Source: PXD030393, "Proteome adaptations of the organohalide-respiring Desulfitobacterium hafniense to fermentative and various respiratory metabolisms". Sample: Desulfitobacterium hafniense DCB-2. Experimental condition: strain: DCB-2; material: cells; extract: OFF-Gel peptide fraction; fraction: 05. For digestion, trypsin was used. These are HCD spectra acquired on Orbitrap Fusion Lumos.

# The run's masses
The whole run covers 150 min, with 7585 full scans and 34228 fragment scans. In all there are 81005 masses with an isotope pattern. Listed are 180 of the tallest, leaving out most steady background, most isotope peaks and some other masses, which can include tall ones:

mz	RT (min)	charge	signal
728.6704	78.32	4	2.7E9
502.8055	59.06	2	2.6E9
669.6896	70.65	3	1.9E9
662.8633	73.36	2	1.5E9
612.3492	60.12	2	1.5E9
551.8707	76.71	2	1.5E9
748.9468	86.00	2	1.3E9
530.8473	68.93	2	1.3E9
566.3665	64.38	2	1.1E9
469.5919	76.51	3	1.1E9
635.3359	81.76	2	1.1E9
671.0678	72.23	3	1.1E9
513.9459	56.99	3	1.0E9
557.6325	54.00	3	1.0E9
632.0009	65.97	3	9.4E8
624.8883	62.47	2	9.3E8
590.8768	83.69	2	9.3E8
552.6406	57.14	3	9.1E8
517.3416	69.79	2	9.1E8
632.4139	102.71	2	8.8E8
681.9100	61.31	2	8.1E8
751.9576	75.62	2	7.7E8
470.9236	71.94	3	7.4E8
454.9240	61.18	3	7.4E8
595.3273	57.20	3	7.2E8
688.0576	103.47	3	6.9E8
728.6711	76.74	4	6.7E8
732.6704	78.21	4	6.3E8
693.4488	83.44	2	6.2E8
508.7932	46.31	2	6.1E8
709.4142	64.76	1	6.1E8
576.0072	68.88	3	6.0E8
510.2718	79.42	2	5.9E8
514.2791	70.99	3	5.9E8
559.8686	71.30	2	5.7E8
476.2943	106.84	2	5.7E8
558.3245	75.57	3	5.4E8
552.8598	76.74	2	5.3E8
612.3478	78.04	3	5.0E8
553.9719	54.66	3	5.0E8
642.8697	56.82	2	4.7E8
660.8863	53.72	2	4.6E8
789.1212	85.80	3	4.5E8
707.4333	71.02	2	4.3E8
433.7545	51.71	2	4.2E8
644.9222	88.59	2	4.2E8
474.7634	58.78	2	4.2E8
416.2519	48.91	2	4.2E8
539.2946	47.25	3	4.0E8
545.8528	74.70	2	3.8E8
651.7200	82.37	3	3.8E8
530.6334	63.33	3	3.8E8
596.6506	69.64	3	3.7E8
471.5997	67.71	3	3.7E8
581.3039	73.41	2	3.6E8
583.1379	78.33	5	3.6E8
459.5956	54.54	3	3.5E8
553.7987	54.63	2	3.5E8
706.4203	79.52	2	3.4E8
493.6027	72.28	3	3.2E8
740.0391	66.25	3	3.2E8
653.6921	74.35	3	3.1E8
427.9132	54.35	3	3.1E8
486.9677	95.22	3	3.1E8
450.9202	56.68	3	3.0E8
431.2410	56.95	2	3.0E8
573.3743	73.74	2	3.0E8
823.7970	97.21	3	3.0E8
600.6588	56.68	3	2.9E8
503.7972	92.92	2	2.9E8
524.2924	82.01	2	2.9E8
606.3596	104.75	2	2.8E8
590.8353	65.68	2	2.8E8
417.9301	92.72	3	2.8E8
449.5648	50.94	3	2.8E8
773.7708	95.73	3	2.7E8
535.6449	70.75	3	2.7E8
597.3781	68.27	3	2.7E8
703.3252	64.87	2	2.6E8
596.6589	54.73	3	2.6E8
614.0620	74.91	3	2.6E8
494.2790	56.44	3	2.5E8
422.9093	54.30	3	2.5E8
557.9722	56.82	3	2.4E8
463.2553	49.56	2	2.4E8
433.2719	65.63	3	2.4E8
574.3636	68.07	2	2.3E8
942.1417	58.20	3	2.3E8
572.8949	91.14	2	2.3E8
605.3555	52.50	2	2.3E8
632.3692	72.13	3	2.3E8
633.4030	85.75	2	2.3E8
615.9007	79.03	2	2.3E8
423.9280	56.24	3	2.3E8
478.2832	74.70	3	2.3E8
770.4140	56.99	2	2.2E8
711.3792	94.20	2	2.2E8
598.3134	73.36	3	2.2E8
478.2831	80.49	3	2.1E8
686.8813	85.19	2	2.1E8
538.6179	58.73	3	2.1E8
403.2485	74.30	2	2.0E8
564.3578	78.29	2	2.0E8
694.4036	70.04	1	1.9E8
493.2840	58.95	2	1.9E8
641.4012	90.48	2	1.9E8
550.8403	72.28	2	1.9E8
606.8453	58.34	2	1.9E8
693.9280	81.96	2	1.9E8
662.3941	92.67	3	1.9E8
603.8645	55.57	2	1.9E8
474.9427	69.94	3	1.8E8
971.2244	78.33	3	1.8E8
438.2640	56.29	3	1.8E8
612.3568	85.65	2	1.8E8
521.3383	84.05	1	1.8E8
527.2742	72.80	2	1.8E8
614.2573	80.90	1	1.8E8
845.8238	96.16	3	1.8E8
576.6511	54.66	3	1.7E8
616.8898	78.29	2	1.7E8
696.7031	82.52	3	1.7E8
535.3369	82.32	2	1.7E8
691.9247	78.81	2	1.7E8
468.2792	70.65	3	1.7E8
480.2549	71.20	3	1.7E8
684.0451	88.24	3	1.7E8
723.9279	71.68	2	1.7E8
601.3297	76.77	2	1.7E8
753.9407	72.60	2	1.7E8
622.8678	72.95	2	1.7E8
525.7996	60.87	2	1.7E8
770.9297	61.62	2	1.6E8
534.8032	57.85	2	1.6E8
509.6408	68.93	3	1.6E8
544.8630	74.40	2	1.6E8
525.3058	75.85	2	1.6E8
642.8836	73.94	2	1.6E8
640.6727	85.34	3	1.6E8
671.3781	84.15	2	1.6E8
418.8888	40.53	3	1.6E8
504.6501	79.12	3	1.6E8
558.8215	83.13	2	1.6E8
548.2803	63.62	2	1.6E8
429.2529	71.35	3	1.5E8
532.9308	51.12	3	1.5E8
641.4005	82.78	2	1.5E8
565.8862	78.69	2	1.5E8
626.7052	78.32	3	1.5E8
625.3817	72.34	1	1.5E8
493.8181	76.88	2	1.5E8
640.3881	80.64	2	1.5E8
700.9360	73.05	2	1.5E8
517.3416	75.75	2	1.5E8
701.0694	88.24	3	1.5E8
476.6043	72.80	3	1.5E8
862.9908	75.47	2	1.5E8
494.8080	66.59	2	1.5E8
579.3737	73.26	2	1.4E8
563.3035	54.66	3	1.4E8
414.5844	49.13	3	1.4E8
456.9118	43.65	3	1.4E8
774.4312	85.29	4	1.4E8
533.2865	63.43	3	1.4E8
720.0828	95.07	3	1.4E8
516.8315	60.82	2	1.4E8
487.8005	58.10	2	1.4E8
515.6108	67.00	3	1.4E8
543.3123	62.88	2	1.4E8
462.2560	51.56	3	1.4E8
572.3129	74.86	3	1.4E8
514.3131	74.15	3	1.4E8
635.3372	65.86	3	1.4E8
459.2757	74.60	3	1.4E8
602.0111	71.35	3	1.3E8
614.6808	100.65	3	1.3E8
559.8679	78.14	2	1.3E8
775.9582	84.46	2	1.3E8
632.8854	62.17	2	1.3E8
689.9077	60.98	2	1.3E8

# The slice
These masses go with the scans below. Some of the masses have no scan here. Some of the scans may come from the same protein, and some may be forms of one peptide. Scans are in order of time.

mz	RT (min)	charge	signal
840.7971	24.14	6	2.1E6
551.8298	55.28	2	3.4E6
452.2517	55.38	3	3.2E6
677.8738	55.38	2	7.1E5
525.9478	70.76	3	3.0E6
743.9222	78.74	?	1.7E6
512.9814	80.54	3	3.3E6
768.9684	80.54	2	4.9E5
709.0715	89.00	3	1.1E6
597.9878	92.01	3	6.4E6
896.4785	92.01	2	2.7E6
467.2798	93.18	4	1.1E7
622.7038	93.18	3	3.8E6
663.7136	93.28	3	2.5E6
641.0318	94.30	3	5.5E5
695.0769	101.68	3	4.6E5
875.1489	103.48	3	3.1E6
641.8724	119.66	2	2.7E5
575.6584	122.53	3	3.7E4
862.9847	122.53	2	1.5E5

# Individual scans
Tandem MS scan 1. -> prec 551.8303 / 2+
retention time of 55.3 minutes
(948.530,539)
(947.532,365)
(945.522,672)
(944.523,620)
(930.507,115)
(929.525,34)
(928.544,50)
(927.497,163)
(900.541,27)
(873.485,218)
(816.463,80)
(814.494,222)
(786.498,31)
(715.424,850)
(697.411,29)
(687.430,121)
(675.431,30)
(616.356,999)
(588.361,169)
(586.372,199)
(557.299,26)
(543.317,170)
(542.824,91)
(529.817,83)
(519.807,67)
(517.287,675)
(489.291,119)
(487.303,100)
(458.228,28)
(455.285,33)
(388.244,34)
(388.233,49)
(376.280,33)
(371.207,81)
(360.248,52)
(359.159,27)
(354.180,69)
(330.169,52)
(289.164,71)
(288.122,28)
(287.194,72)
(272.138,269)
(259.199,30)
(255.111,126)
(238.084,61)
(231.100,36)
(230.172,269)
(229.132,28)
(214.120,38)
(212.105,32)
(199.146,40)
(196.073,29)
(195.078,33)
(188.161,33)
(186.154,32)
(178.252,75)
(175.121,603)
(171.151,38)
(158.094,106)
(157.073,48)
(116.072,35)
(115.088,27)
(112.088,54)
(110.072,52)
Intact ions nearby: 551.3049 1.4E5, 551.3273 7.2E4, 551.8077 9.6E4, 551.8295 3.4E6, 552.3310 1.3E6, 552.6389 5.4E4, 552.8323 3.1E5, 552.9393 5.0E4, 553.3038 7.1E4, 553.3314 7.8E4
Interpretation: (tmt)-GTEVVVNR (0.99)
From: Uncharacterized protein (Dhaf_1524, B8FP51)
Assigned peaks:
m/z 175.121: y1
m/z 289.164: y2
m/z 388.233: y3
m/z 487.303: y4
m/z 586.372: y5
m/z 816.463: y7
m/z 287.194: b1
m/z 388.244: b2
m/z 517.287: b3
m/z 616.356: b4
m/z 715.424: b5
m/z 814.494: b6
m/z 928.544: b7
m/z 158.094: y1-17
m/z 272.138: y2-17
m/z 371.207: y3-17
m/z 697.411: b5-18
m/z 259.199: a1
m/z 360.248: a2
m/z 489.291: a3
m/z 588.361: a4
m/z 687.430: a5
m/z 786.498: a6
m/z 900.541: a7
m/z 542.824: prec-18^2+
m/z 543.317: prec-17^2+
m/z 171.151: int(VV-28)
m/z 199.146: int(VV)
m/z 214.120: int(VN)
m/z 231.100: int(TE)
m/z 330.169: int(TEV)
m/z 112.088: Imm-R-17
m/z 230.172: whole tag

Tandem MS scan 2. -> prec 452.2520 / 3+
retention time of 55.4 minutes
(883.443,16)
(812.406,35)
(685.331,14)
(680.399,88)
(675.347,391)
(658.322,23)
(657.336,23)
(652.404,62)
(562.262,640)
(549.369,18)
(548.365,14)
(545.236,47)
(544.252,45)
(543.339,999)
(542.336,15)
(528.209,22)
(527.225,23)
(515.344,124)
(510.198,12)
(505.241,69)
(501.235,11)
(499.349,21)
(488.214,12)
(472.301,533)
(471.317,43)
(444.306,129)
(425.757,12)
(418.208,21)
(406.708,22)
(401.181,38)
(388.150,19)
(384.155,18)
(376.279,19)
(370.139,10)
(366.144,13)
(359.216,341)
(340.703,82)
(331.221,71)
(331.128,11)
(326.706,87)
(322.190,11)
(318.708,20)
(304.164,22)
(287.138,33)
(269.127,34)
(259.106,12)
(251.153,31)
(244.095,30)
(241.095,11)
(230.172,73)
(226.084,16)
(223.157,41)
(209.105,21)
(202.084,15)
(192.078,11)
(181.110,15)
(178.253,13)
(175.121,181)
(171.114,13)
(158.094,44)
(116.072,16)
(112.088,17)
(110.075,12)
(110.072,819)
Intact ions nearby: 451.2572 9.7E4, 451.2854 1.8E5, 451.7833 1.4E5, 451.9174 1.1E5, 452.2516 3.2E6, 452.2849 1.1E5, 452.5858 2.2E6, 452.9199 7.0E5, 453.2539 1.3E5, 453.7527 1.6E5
Interpretation: (tmt)-EIAHLGSNER (0.99)
From: PAS modulated sigma54 specific transcriptional regulator, Fis family (Dhaf_1727, B8FPV9)
Assigned peaks:
m/z 175.121: y1
m/z 304.164: y2
m/z 418.208: y3
m/z 505.241: y4
m/z 562.262: y5
m/z 675.347: y6
m/z 812.406: y7
m/z 406.708: y7^2+
m/z 883.443: y8
m/z 359.216: b1
m/z 472.301: b2
m/z 543.339: b3
m/z 680.399: b4
m/z 340.703: b4^2+
m/z 425.757: b6^2+
m/z 158.094: y1-17
m/z 287.138: y2-17
m/z 401.181: y3-17
m/z 488.214: y4-17
m/z 544.252: y5-18
m/z 545.236: y5-17
m/z 657.336: y6-18
m/z 658.322: y6-17
m/z 331.221: a1
m/z 444.306: a2
m/z 515.344: a3
m/z 652.404: a4
m/z 171.114: int(LG)
m/z 181.110: int(AH-28)
m/z 202.084: int(SN)
m/z 209.105: int(AH)
m/z 223.157: int(HL-28)
m/z 226.084: int(NE-18)
m/z 241.095: int(GSN-18)
m/z 244.095: int(NE)
m/z 251.153: int(HL)
m/z 259.106: int(GSN)
m/z 322.190: int(IAH)
m/z 331.128: int(SNE)
m/z 388.150: int(GSNE)
m/z 110.072: Imm-H
m/z 112.088: Imm-R-17
m/z 230.172: whole tag

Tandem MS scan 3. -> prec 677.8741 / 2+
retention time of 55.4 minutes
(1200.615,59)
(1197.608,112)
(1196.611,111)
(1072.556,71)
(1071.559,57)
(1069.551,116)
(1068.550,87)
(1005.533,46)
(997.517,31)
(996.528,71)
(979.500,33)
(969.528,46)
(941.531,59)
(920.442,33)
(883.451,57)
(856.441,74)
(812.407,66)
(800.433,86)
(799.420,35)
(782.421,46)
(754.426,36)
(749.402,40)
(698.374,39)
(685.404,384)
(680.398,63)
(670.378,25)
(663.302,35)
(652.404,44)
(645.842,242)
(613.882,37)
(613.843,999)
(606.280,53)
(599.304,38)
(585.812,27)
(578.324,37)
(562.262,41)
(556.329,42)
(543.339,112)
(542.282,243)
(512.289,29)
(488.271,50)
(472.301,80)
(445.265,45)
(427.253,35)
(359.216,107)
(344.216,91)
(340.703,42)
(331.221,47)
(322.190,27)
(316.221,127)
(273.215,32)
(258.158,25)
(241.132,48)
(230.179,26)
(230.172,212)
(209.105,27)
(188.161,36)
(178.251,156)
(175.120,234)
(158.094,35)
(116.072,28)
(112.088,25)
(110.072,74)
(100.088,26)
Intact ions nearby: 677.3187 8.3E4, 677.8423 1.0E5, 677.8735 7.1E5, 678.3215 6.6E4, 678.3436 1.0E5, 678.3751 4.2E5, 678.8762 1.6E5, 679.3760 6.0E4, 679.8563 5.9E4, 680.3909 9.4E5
The same neutral mass as scan 2, at another charge and at about the same time. The peaks in common include that scan's b1, b2, b3, b4, y1, y5, y7 and y8.
Interpretation: (tmt)-EIAHLGSNER (0.99)
From: PAS modulated sigma54 specific transcriptional regulator, Fis family (Dhaf_1727, B8FPV9)
Assigned peaks:
m/z 175.120: y1
m/z 562.262: y5
m/z 812.407: y7
m/z 883.451: y8
m/z 996.528: y9
m/z 359.216: b1
m/z 472.301: b2
m/z 543.339: b3
m/z 680.398: b4
m/z 158.094: y1-17
m/z 979.500: y9-17
m/z 331.221: a1
m/z 652.404: a4
m/z 110.072: Imm-H
m/z 112.088: Imm-R-17
m/z 230.172: whole tag

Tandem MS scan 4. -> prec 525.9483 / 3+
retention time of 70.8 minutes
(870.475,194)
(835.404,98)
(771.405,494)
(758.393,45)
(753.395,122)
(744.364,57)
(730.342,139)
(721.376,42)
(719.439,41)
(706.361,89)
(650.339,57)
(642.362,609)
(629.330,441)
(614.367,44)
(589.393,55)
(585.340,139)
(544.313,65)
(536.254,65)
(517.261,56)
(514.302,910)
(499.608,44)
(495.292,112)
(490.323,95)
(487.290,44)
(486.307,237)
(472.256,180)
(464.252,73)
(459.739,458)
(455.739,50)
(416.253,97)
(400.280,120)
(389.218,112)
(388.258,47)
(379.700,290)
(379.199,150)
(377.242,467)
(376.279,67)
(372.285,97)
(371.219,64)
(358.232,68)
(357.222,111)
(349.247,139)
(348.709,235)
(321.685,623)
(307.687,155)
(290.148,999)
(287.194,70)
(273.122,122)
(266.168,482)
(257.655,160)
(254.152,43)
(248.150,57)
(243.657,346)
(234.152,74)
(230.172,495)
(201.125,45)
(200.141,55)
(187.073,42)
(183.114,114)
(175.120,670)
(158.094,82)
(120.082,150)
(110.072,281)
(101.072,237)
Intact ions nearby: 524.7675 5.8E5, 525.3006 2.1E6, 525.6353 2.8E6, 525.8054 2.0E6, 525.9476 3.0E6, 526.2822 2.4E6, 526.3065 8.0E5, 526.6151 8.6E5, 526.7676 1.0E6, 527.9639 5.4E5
Interpretation: (tmt)-FHQVEGLM(ox)VDR (0.99)
From: Phenylalanine--tRNA ligase alpha subunit (pheS, B8G0L8)
Assigned peaks:
m/z 175.120: y1
m/z 290.148: y2
m/z 389.218: y3
m/z 536.254: y4
m/z 706.361: y6
m/z 835.404: y7
m/z 377.242: b1
m/z 514.302: b2
m/z 257.655: b2^2+
m/z 642.362: b3
m/z 321.685: b3^2+
m/z 371.219: b4^2+
m/z 870.475: b5
m/z 464.252: b6^2+
m/z 158.094: y1-17
m/z 273.122: y2-17
m/z 472.256: y4-64
m/z 585.340: y5-64
m/z 771.405: y7-64
m/z 455.739: b6-17^2+
m/z 349.247: a1
m/z 486.307: a2
m/z 614.367: a3
m/z 187.073: int(EG)
m/z 101.072: Imm-Q
m/z 110.072: Imm-H
m/z 120.082: Imm-F
m/z 230.172: whole tag

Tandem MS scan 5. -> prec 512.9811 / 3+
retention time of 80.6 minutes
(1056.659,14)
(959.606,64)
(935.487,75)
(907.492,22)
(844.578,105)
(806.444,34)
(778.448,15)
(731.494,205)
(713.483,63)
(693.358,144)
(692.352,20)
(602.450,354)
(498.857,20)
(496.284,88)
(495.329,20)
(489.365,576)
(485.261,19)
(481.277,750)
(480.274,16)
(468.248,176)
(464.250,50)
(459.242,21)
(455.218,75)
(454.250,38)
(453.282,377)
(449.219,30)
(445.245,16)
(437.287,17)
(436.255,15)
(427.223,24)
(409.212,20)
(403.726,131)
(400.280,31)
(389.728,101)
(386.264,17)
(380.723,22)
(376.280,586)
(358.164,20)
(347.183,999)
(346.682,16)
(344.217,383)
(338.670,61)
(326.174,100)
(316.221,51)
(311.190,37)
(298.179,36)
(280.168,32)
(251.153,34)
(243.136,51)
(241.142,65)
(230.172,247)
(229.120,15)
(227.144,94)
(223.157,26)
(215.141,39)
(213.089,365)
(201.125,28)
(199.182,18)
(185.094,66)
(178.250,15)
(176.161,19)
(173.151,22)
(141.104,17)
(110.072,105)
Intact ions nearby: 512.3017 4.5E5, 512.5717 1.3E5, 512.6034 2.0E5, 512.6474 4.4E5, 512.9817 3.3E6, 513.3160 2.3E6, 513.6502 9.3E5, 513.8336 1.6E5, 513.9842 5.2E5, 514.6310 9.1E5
Interpretation: (tmt)-NHPDLELLK(tmt) (0.99)
From: Extracellular solute-binding protein family 3 (Dhaf_4582, B8FWT5)
Assigned peaks:
m/z 376.280: y1
m/z 489.365: y2
m/z 602.450: y3
m/z 731.494: y4
m/z 844.578: y5
m/z 959.606: y6
m/z 1056.659: y7
m/z 344.217: b1
m/z 481.277: b2
m/z 241.142: b2^2+
m/z 693.358: b4
m/z 347.183: b4^2+
m/z 806.444: b5
m/z 403.726: b5^2+
m/z 935.487: b6
m/z 468.248: b6^2+
m/z 713.483: y4-18
m/z 464.250: b2-17
m/z 338.670: b4-17^2+
m/z 459.242: b6-18^2+
m/z 316.221: a1
m/z 453.282: a2
m/z 778.448: a5
m/z 907.492: a6
m/z 185.094: int(PD-28)
m/z 201.125: int(DL-28)
m/z 213.089: int(PD)
m/z 215.141: int(LE-28)
m/z 229.120: int(DL)
m/z 243.136: int(LE)
m/z 326.174: int(PDL)
m/z 358.164: int(DLE)
m/z 455.218: int(PDLE)
m/z 110.072: Imm-H
m/z 230.172: whole tag

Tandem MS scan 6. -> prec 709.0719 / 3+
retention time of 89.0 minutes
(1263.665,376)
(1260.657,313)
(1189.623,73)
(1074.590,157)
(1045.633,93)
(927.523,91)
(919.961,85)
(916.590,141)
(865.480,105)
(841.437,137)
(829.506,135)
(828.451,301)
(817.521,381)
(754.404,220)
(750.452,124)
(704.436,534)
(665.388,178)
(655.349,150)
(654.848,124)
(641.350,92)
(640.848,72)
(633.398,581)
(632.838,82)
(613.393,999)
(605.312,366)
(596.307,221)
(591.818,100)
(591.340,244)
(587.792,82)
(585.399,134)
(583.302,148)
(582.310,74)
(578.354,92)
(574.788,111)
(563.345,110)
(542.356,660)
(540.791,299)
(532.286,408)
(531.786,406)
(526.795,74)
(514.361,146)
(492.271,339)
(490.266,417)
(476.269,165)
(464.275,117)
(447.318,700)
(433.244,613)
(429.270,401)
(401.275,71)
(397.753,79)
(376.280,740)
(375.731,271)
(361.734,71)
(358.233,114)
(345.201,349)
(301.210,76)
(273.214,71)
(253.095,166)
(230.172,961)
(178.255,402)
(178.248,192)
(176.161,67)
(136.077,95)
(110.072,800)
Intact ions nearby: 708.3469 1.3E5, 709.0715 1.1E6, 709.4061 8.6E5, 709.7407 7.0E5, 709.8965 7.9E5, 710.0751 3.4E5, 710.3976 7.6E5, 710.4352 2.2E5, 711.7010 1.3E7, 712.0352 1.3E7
Interpretation: (tmt)-GAALAHDNTEVLAWAK(tmt) (0.99)
From: Extracellular solute-binding protein family 3 (Dhaf_4582, B8FWT5)
Assigned peaks:
m/z 376.280: y1
m/z 447.318: y2
m/z 633.398: y3
m/z 704.436: y4
m/z 817.521: y5
m/z 916.590: y6
m/z 1045.633: y7
m/z 358.233: b2
m/z 429.270: b3
m/z 542.356: b4
m/z 613.393: b5
m/z 750.452: b6
m/z 375.731: b6^2+
m/z 865.480: b7
m/z 433.244: b7^2+
m/z 490.266: b8^2+
m/z 540.791: b9^2+
m/z 605.312: b10^2+
m/z 654.848: b11^2+
m/z 531.786: b9-18^2+
m/z 596.307: b10-18^2+
m/z 401.275: a3
m/z 514.361: a4
m/z 585.399: a5
m/z 253.095: int(HD)
m/z 110.072: Imm-H
m/z 230.172: whole tag
m/z 532.286: b9-18^2+ 13C
m/z 655.349: b11^2+ 13C

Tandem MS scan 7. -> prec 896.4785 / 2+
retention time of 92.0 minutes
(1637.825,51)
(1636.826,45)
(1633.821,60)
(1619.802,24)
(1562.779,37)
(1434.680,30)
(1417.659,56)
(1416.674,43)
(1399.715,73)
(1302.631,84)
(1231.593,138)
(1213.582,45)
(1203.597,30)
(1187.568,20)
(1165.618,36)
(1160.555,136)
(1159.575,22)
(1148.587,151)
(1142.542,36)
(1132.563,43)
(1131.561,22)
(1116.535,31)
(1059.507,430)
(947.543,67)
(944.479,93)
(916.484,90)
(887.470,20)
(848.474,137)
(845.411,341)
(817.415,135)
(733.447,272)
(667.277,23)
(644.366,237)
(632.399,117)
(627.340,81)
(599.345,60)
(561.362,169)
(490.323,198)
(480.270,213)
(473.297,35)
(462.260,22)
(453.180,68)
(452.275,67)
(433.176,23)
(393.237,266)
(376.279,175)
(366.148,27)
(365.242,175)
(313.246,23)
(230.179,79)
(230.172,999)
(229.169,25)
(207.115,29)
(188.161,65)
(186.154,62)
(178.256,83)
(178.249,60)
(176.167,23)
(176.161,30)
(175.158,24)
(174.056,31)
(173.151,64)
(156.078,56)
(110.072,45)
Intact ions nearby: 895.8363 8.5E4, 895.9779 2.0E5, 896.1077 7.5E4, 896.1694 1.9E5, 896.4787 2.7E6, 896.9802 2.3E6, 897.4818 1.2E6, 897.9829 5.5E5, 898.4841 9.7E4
Interpretation: (tmt)-YSFW(diox)VDTAANK(tmt) (0.90)
From: Large ribosomal subunit protein uL23 (rplW, B8G1W8)
Assigned peaks:
m/z 376.279: y1
m/z 490.323: y2
m/z 561.362: y3
m/z 632.399: y4
m/z 733.447: y5
m/z 848.474: y6
m/z 947.543: y7
m/z 1165.618: y8
m/z 1399.715: y10
m/z 393.237: b1
m/z 480.270: b2
m/z 627.340: b3
m/z 845.411: b4
m/z 944.479: b5
m/z 1059.507: b6
m/z 1160.555: b7
m/z 1231.593: b8
m/z 1302.631: b9
m/z 1416.674: b10
m/z 473.297: y2-17
m/z 1148.587: y8-17
m/z 462.260: b2-18
m/z 1142.542: b7-18
m/z 1213.582: b8-18
m/z 365.242: a1
m/z 452.275: a2
m/z 599.345: a3
m/z 817.415: a4
m/z 916.484: a5
m/z 1132.563: a7
m/z 1203.597: a8
m/z 887.470: prec-18^2+
m/z 366.148: int(FW(diox))
m/z 433.176: int(W(diox)VD)
m/z 453.180: int(SFW(diox))
m/z 230.172: whole tag

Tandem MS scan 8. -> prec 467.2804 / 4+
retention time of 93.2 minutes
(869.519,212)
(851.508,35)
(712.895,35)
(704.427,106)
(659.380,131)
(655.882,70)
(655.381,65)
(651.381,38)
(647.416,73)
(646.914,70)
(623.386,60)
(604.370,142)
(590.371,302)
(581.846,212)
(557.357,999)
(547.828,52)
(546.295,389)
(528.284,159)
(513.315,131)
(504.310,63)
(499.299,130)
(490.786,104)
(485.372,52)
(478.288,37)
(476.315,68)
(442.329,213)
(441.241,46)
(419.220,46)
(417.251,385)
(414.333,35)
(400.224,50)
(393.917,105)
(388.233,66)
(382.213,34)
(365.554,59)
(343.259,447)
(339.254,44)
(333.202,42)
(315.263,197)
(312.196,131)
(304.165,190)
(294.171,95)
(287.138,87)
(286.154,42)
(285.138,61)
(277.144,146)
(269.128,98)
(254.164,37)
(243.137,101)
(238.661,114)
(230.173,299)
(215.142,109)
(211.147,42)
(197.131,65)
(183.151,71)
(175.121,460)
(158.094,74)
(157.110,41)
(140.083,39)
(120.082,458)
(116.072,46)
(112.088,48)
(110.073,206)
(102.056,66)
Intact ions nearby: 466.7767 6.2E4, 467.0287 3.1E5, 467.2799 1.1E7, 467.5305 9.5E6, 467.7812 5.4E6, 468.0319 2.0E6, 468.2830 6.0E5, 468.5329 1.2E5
Interpretation: (tmt)-IVDFHRPLLELER (0.99)
From: Ferric uptake regulator, Fur family (Dhaf_4078, B8FT71)
Assigned peaks:
m/z 175.121: y1
m/z 304.165: y2
m/z 417.251: y3
m/z 546.295: y4
m/z 659.380: y5
m/z 869.519: y7
m/z 513.315: y8^2+
m/z 581.846: y9^2+
m/z 388.233: y9^3+
m/z 655.381: y10^2+
m/z 712.895: y11^2+
m/z 343.259: b1
m/z 442.329: b2
m/z 557.357: b3
m/z 704.427: b4
m/z 499.299: b6^2+
m/z 333.202: b6^3+
m/z 547.828: b7^2+
m/z 365.554: b7^3+
m/z 604.370: b8^2+
m/z 157.110: y1-18
m/z 158.094: y1-17
m/z 286.154: y2-18
m/z 287.138: y2-17
m/z 400.224: y3-17
m/z 528.284: y4-18
m/z 851.508: y7-18
m/z 504.310: y8-18^2+
m/z 490.786: b6-17^2+
m/z 315.263: a1
m/z 414.333: a2
m/z 183.151: int(PL-28)
m/z 211.147: int(PL)
m/z 215.142: int(LE-28)
m/z 243.137: int(LE)
m/z 254.164: int(RP)
m/z 285.138: int(FH)
m/z 294.171: int(HR)
m/z 441.241: int(FHR)
m/z 102.056: Imm-E
m/z 110.073: Imm-H
m/z 112.088: Imm-R-17
m/z 120.082: Imm-F
m/z 230.173: whole tag
m/z 655.882: y10^2+ 13C

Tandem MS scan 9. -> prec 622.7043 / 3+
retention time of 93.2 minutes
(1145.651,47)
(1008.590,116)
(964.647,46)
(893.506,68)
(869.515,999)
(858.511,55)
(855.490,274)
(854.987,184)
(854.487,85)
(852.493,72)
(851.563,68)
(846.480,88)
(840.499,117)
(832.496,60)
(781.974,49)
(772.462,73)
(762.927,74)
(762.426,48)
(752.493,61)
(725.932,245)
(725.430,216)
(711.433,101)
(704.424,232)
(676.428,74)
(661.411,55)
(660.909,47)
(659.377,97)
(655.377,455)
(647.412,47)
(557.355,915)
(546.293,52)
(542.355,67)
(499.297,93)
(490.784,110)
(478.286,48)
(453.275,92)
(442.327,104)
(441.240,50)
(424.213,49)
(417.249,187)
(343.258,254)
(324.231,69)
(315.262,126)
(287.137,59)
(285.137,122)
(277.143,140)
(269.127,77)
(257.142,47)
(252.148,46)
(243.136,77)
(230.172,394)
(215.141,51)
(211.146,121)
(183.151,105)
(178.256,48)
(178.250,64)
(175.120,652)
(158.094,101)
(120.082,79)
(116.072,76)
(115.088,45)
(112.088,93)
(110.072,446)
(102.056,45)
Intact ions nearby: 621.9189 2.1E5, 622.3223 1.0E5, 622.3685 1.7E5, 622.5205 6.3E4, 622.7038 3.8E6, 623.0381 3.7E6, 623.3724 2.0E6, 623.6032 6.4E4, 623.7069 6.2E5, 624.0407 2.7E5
Same neutral mass as scan 8, at another charge and at about the same time. The peaks in common include scan 8's b4, b6^2+, y1, y3, y4, y5, y7 and y10^2+.
Interpretation: (tmt)-IVDFHRPLLELER (0.99)
From: Ferric uptake regulator, Fur family (Dhaf_4078, B8FT71)
Assigned peaks:
m/z 175.120: y1
m/z 417.249: y3
m/z 546.293: y4
m/z 659.377: y5
m/z 772.462: y6
m/z 869.515: y7
m/z 655.377: y10^2+
m/z 762.426: y12^2+
m/z 343.258: b1
m/z 442.327: b2
m/z 557.355: b3
m/z 704.424: b4
m/z 499.297: b6^2+
m/z 660.909: b9^2+
m/z 725.430: b10^2+
m/z 781.974: b11^2+
m/z 158.094: y1-17
m/z 287.137: y2-17
m/z 852.493: y7-17
m/z 1008.590: y8-17
m/z 1145.651: y9-17
m/z 490.784: b6-17^2+
m/z 315.262: a1
m/z 676.428: a4
m/z 183.151: int(PL-28)
m/z 211.146: int(PL)
m/z 215.141: int(LE-28)
m/z 243.136: int(LE)
m/z 257.142: int(FH-28)
m/z 285.137: int(FH)
m/z 324.231: int(PLL)
m/z 441.240: int(FHR)
m/z 453.275: int(PLLE)
m/z 102.056: Imm-E
m/z 110.072: Imm-H
m/z 112.088: Imm-R-17
m/z 120.082: Imm-F
m/z 230.172: whole tag
m/z 661.411: b9^2+ 13C
m/z 725.932: b10^2+ 13C
m/z 762.927: y12^2+ 13C

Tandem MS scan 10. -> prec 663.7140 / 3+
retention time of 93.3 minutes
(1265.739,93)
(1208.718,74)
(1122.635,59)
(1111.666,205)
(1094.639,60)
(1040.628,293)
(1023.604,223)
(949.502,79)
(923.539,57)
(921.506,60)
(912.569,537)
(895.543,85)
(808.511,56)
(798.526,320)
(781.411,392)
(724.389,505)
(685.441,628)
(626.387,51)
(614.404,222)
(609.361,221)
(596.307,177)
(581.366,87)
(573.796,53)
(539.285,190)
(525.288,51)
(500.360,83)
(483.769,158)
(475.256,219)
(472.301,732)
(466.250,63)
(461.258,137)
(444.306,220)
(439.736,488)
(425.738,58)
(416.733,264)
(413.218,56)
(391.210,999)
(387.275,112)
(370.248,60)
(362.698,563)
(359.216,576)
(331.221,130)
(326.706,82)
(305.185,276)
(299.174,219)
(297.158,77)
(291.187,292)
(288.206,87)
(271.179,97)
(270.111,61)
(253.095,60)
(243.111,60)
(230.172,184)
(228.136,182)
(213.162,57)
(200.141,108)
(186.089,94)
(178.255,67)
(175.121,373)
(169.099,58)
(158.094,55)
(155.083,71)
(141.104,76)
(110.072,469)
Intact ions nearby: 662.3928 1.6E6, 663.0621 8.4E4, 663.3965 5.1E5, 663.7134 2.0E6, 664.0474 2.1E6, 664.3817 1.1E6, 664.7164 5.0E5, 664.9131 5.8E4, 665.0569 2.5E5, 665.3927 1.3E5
Interpretation: (tmt)-EIHDGPAQNLANIVLR (0.99)
From: histidine kinase (Dhaf_2790, B8FX95)
Assigned peaks:
m/z 175.121: y1
m/z 288.206: y2
m/z 387.275: y3
m/z 500.360: y4
m/z 614.404: y5
m/z 685.441: y6
m/z 798.526: y7
m/z 912.569: y8
m/z 1040.628: y9
m/z 1111.666: y10
m/z 1208.718: y11
m/z 1265.739: y12
m/z 359.216: b1
m/z 472.301: b2
m/z 609.361: b3
m/z 305.185: b3^2+
m/z 724.389: b4
m/z 362.698: b4^2+
m/z 781.411: b5
m/z 391.210: b5^2+
m/z 439.736: b6^2+
m/z 949.502: b7
m/z 475.256: b7^2+
m/z 539.285: b8^2+
m/z 596.307: b9^2+
m/z 158.094: y1-17
m/z 271.179: y2-17
m/z 370.248: y3-17
m/z 895.543: y8-17
m/z 1023.604: y9-17
m/z 1094.639: y10-17
m/z 466.250: b7-18^2+
m/z 331.221: a1
m/z 444.306: a2
m/z 581.366: a3
m/z 921.506: a7
m/z 141.104: int(PA-28)
m/z 155.083: int(GP)
m/z 169.099: int(PA)
m/z 186.089: int(AN)
m/z 200.141: int(NL-28)
m/z 213.162: int(IV)
m/z 228.136: int(NL)
m/z 243.111: int(QN)
m/z 253.095: int(HD)
m/z 270.111: int(DGP)
m/z 297.158: int(PAQ)
m/z 299.174: int(NLA)
m/z 413.218: int(NLAN)
m/z 110.072: Imm-H
m/z 230.172: whole tag

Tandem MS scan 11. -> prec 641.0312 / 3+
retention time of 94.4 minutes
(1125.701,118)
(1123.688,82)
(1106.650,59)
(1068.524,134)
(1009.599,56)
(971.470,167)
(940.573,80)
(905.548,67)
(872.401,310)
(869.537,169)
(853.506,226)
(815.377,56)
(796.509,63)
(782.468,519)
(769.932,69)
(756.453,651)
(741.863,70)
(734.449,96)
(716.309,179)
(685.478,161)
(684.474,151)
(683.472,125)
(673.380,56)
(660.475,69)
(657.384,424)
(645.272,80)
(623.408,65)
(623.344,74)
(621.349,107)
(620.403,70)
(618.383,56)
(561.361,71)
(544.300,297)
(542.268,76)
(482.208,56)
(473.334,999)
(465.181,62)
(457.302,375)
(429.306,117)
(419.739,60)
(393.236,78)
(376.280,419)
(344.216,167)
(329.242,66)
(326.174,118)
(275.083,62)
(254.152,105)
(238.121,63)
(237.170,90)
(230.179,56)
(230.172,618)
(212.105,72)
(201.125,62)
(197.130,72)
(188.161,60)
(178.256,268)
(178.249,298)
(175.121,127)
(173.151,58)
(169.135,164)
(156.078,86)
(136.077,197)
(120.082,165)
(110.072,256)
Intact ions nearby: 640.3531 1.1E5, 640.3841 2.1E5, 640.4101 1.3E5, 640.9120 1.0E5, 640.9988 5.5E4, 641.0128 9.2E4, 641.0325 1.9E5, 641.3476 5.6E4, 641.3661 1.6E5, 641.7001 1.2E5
Interpretation: (tmt)-QADLVIASC(cam)GGFPK(tmt) (0.99)
From: Uncharacterized protein (Dhaf_1524, B8FP51)
Assigned peaks:
m/z 376.280: y1
m/z 473.334: y2
m/z 237.170: y2^2+
m/z 620.403: y3
m/z 734.449: y5
m/z 544.300: b3
m/z 657.384: b4
m/z 756.453: b5
m/z 869.537: b6
m/z 940.573: b7
m/z 1009.599: b8-18
m/z 275.083: int(C(cam)GG)
m/z 120.082: Imm-F
m/z 230.172: whole tag

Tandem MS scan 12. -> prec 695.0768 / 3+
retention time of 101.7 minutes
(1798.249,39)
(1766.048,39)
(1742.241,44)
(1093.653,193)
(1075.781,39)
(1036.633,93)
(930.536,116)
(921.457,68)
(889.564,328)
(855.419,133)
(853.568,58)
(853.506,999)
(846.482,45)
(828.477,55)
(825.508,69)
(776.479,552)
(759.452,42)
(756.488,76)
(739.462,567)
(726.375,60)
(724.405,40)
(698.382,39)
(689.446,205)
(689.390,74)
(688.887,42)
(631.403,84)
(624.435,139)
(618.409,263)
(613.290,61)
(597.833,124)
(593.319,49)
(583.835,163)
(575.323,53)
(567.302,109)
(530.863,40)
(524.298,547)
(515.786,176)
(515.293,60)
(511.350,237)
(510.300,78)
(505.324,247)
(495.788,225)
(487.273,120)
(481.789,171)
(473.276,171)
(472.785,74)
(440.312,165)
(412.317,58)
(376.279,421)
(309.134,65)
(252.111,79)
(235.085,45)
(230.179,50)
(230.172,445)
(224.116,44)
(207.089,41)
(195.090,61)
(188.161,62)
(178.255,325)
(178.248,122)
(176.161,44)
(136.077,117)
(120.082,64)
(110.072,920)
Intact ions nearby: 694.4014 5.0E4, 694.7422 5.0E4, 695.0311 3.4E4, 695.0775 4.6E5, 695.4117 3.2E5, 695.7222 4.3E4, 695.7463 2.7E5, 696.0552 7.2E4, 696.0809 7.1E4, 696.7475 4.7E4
Interpretation: (tmt)-PIALDNHGFISALEK(tmt) (0.99)
From: histidine kinase (Dhaf_2790, B8FX95)
Assigned peaks:
m/z 376.279: y1
m/z 505.324: y2
m/z 618.409: y3
m/z 689.446: y4
m/z 776.479: y5
m/z 889.564: y6
m/z 1036.633: y7
m/z 1093.653: y8
m/z 440.312: b2
m/z 511.350: b3
m/z 624.435: b4
m/z 739.462: b5
m/z 853.506: b6
m/z 495.788: b7^2+
m/z 524.298: b8^2+
m/z 597.833: b9^2+
m/z 759.452: y5-17
m/z 487.273: b7-17^2+
m/z 515.293: b8-18^2+
m/z 515.786: b8-17^2+
m/z 688.887: b11-18^2+
m/z 724.405: b12-18^2+
m/z 412.317: a2
m/z 825.508: a6
m/z 195.090: int(HG)
m/z 224.116: int(NH-28)
m/z 252.111: int(NH)
m/z 309.134: int(NHG)
m/z 110.072: Imm-H
m/z 120.082: Imm-F
m/z 230.172: whole tag

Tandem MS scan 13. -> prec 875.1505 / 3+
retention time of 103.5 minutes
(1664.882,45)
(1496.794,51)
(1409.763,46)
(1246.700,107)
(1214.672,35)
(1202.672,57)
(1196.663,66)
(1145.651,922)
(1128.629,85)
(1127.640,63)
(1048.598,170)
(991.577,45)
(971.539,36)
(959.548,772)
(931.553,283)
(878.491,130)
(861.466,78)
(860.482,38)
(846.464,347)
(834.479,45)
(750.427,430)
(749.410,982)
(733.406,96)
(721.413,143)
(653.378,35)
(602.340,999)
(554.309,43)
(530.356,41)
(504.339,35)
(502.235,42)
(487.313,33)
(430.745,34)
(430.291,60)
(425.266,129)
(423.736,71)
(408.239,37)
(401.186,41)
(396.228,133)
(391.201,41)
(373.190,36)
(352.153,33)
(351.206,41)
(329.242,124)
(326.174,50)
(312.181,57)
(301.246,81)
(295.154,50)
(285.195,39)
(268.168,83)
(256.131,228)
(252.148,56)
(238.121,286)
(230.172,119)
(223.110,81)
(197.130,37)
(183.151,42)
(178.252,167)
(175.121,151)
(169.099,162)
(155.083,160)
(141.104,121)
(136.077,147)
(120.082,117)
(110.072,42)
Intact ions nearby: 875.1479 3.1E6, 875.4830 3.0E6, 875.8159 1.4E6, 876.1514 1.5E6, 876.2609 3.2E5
Interpretation: (tmt)-VTGDFPLPASYTPGIQPVELHR (0.99)
From: FAD dependent oxidoreductase (Dhaf_0834, B8FX11)
Assigned peaks:
m/z 175.121: y1
m/z 312.181: y2
m/z 425.266: y3
m/z 554.309: y4
m/z 653.378: y5
m/z 750.427: y6
m/z 878.491: y7
m/z 991.577: y8
m/z 1048.598: y9
m/z 1145.651: y10
m/z 1246.700: y11
m/z 1409.763: y12
m/z 1496.794: y13
m/z 1664.882: y15
m/z 329.242: b1
m/z 430.291: b2
m/z 487.313: b3
m/z 602.340: b4
m/z 749.410: b5
m/z 846.464: b6
m/z 959.548: b7
m/z 1127.640: b9
m/z 1214.672: b10
m/z 295.154: y2-17
m/z 408.239: y3-17
m/z 733.406: y6-17
m/z 860.482: y7-18
m/z 861.466: y7-17
m/z 430.745: y7-18^2+
m/z 1128.629: y10-17
m/z 1196.663: b10-18
m/z 301.246: a1
m/z 721.413: a5
m/z 931.553: a7
m/z 141.104: int(PA-28)
m/z 155.083: int(PG)
m/z 169.099: int(PA)
m/z 197.130: int(PV)
m/z 238.121: int(PAS-18)
m/z 256.131: int(PAS)
m/z 268.168: int(PGI)
m/z 326.174: int(PVE)
m/z 352.153: int(SYT)
m/z 396.228: int(PGIQ)
m/z 110.072: Imm-H
m/z 120.082: Imm-F
m/z 136.077: Imm-Y
m/z 230.172: whole tag

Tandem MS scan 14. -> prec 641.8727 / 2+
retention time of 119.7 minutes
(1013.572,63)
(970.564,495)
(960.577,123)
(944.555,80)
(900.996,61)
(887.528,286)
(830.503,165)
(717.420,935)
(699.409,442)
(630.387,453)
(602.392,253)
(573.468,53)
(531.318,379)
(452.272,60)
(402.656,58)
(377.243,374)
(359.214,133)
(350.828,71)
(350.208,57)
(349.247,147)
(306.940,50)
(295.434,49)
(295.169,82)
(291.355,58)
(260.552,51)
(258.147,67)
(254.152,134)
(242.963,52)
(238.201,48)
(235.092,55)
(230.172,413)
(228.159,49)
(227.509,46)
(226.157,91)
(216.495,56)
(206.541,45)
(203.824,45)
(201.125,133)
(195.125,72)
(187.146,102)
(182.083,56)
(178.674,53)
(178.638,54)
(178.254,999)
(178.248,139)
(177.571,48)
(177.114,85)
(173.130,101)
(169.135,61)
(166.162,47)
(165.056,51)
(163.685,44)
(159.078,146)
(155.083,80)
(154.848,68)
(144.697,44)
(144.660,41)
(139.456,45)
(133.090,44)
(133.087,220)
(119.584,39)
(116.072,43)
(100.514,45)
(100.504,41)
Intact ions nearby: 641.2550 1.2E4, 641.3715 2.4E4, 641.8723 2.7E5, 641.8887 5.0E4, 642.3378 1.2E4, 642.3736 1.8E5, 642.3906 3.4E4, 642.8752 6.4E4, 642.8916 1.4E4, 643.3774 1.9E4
Interpretation: (tmt)-FPGVSLGTIY (0.99)
From: Ferric uptake regulator, Fur family (Dhaf_4078, B8FT71)
Assigned peaks:
m/z 182.083: y1
m/z 295.169: y2
m/z 377.243: b1
m/z 531.318: b3
m/z 630.387: b4
m/z 717.420: b5
m/z 830.503: b6
m/z 887.528: b7
m/z 699.409: b5-18
m/z 970.564: b8-18
m/z 349.247: a1
m/z 602.392: a4
m/z 155.083: int(PG)
m/z 159.078: int(GT)
m/z 173.130: int(SL-28)
m/z 201.125: int(SL)
m/z 254.152: int(PGV)
m/z 258.147: int(SLG)
m/z 230.172: whole tag

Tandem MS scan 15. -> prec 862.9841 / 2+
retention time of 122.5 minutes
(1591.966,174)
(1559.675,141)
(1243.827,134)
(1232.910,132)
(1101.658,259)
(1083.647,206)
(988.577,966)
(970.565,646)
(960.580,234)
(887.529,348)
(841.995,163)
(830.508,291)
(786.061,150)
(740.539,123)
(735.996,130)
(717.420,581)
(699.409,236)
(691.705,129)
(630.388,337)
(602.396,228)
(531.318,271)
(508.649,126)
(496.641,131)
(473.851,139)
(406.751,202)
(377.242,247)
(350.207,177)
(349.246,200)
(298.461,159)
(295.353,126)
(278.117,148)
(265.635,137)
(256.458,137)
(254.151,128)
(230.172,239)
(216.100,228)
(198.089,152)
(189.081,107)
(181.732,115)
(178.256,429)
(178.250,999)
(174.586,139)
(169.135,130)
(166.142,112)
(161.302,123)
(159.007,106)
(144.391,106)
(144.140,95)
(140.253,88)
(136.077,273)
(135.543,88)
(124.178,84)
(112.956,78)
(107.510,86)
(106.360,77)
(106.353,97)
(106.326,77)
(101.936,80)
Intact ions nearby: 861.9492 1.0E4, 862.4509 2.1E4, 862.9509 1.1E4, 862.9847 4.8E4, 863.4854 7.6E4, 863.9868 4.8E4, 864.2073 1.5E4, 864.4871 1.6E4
Against scan 14, the neutral mass is about 442.22 Da heavier. Shared peaks include that scan's b1, b3, b4, b5, b6 and b7.
Interpretation: (tmt)-FPGVSLGTIYNTLN (0.99)
From: Ferric uptake regulator, Fur family (Dhaf_4078, B8FT71)
Assigned peaks:
m/z 377.242: b1
m/z 531.318: b3
m/z 630.388: b4
m/z 717.420: b5
m/z 830.508: b6
m/z 887.529: b7
m/z 988.577: b8
m/z 1101.658: b9
m/z 699.409: b5-18
m/z 970.565: b8-18
m/z 1083.647: b9-18
m/z 349.246: a1
m/z 602.396: a4
m/z 960.580: a8
m/z 198.089: int(NT-18)
m/z 216.100: int(NT)
m/z 254.151: int(PGV)
m/z 278.117: int(YN)
m/z 136.077: Imm-Y
m/z 230.172: whole tag

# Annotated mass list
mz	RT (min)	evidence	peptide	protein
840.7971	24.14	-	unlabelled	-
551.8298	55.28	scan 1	(tmt)-GTEVVVNR	Uncharacterized protein (B8FP51)
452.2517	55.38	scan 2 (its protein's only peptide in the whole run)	(tmt)-EIAHLGSNER	PAS modulated sigma54 specific transcriptional regulator, Fis family (B8FPV9) (rests on one peptide)
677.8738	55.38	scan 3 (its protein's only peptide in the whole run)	(tmt)-EIAHLGSNER	PAS modulated sigma54 specific transcriptional regulator, Fis family (B8FPV9) (rests on one peptide)
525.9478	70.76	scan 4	(tmt)-FHQVEGLM(ox)VDR	pheS
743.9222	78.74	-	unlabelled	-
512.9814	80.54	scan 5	(tmt)-NHPDLELLK(tmt)	Extracellular solute-binding protein family 3 (B8FWT5)
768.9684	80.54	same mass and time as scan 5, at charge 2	(tmt)-NHPDLELLK(tmt)	Extracellular solute-binding protein family 3 (B8FWT5)
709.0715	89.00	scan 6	(tmt)-GAALAHDNTEVLAWAK(tmt)	Extracellular solute-binding protein family 3 (B8FWT5)
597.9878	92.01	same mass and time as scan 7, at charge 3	(tmt)-YSFW(diox)VDTAANK(tmt)	rplW
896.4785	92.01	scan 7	(tmt)-YSFW(diox)VDTAANK(tmt)	rplW
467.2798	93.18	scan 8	(tmt)-IVDFHRPLLELER	Ferric uptake regulator, Fur family (B8FT71)
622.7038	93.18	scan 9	(tmt)-IVDFHRPLLELER	Ferric uptake regulator, Fur family (B8FT71)
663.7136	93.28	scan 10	(tmt)-EIHDGPAQNLANIVLR	histidine kinase (B8FX95)
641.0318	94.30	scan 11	(tmt)-QADLVIASC(cam)GGFPK(tmt)	Uncharacterized protein (B8FP51)
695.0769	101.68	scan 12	(tmt)-PIALDNHGFISALEK(tmt)	histidine kinase (B8FX95)
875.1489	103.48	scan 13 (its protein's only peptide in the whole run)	(tmt)-VTGDFPLPASYTPGIQPVELHR	FAD dependent oxidoreductase (B8FX11) (rests on one peptide)
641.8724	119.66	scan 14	(tmt)-FPGVSLGTIY	Ferric uptake regulator, Fur family (B8FT71)
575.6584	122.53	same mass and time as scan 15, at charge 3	(tmt)-FPGVSLGTIYNTLN	Ferric uptake regulator, Fur family (B8FT71)
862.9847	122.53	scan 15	(tmt)-FPGVSLGTIYNTLN	Ferric uptake regulator, Fur family (B8FT71)

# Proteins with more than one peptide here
- Scans 1 and 11: 2 peptides of Uncharacterized protein (Dhaf_1524, B8FP51). These scans cover residues 149-156 and 280-293 of its 425 residues.
- Scans 5 and 6: 2 peptides of Extracellular solute-binding protein family 3 (Dhaf_4582, B8FWT5). These scans cover residues 184-192 and 208-223 of its 297 residues.
- Scans 8, 9, 14 and 15: 3 peptides of Ferric uptake regulator, Fur family (Dhaf_4078, B8FT71). These scans cover residues 48-61 and 99-111 of its 144 residues.
- Scans 10 and 12: 2 peptides of histidine kinase (Dhaf_2790, B8FX95). These scans cover residues 195-210 and 252-266 of its 393 residues.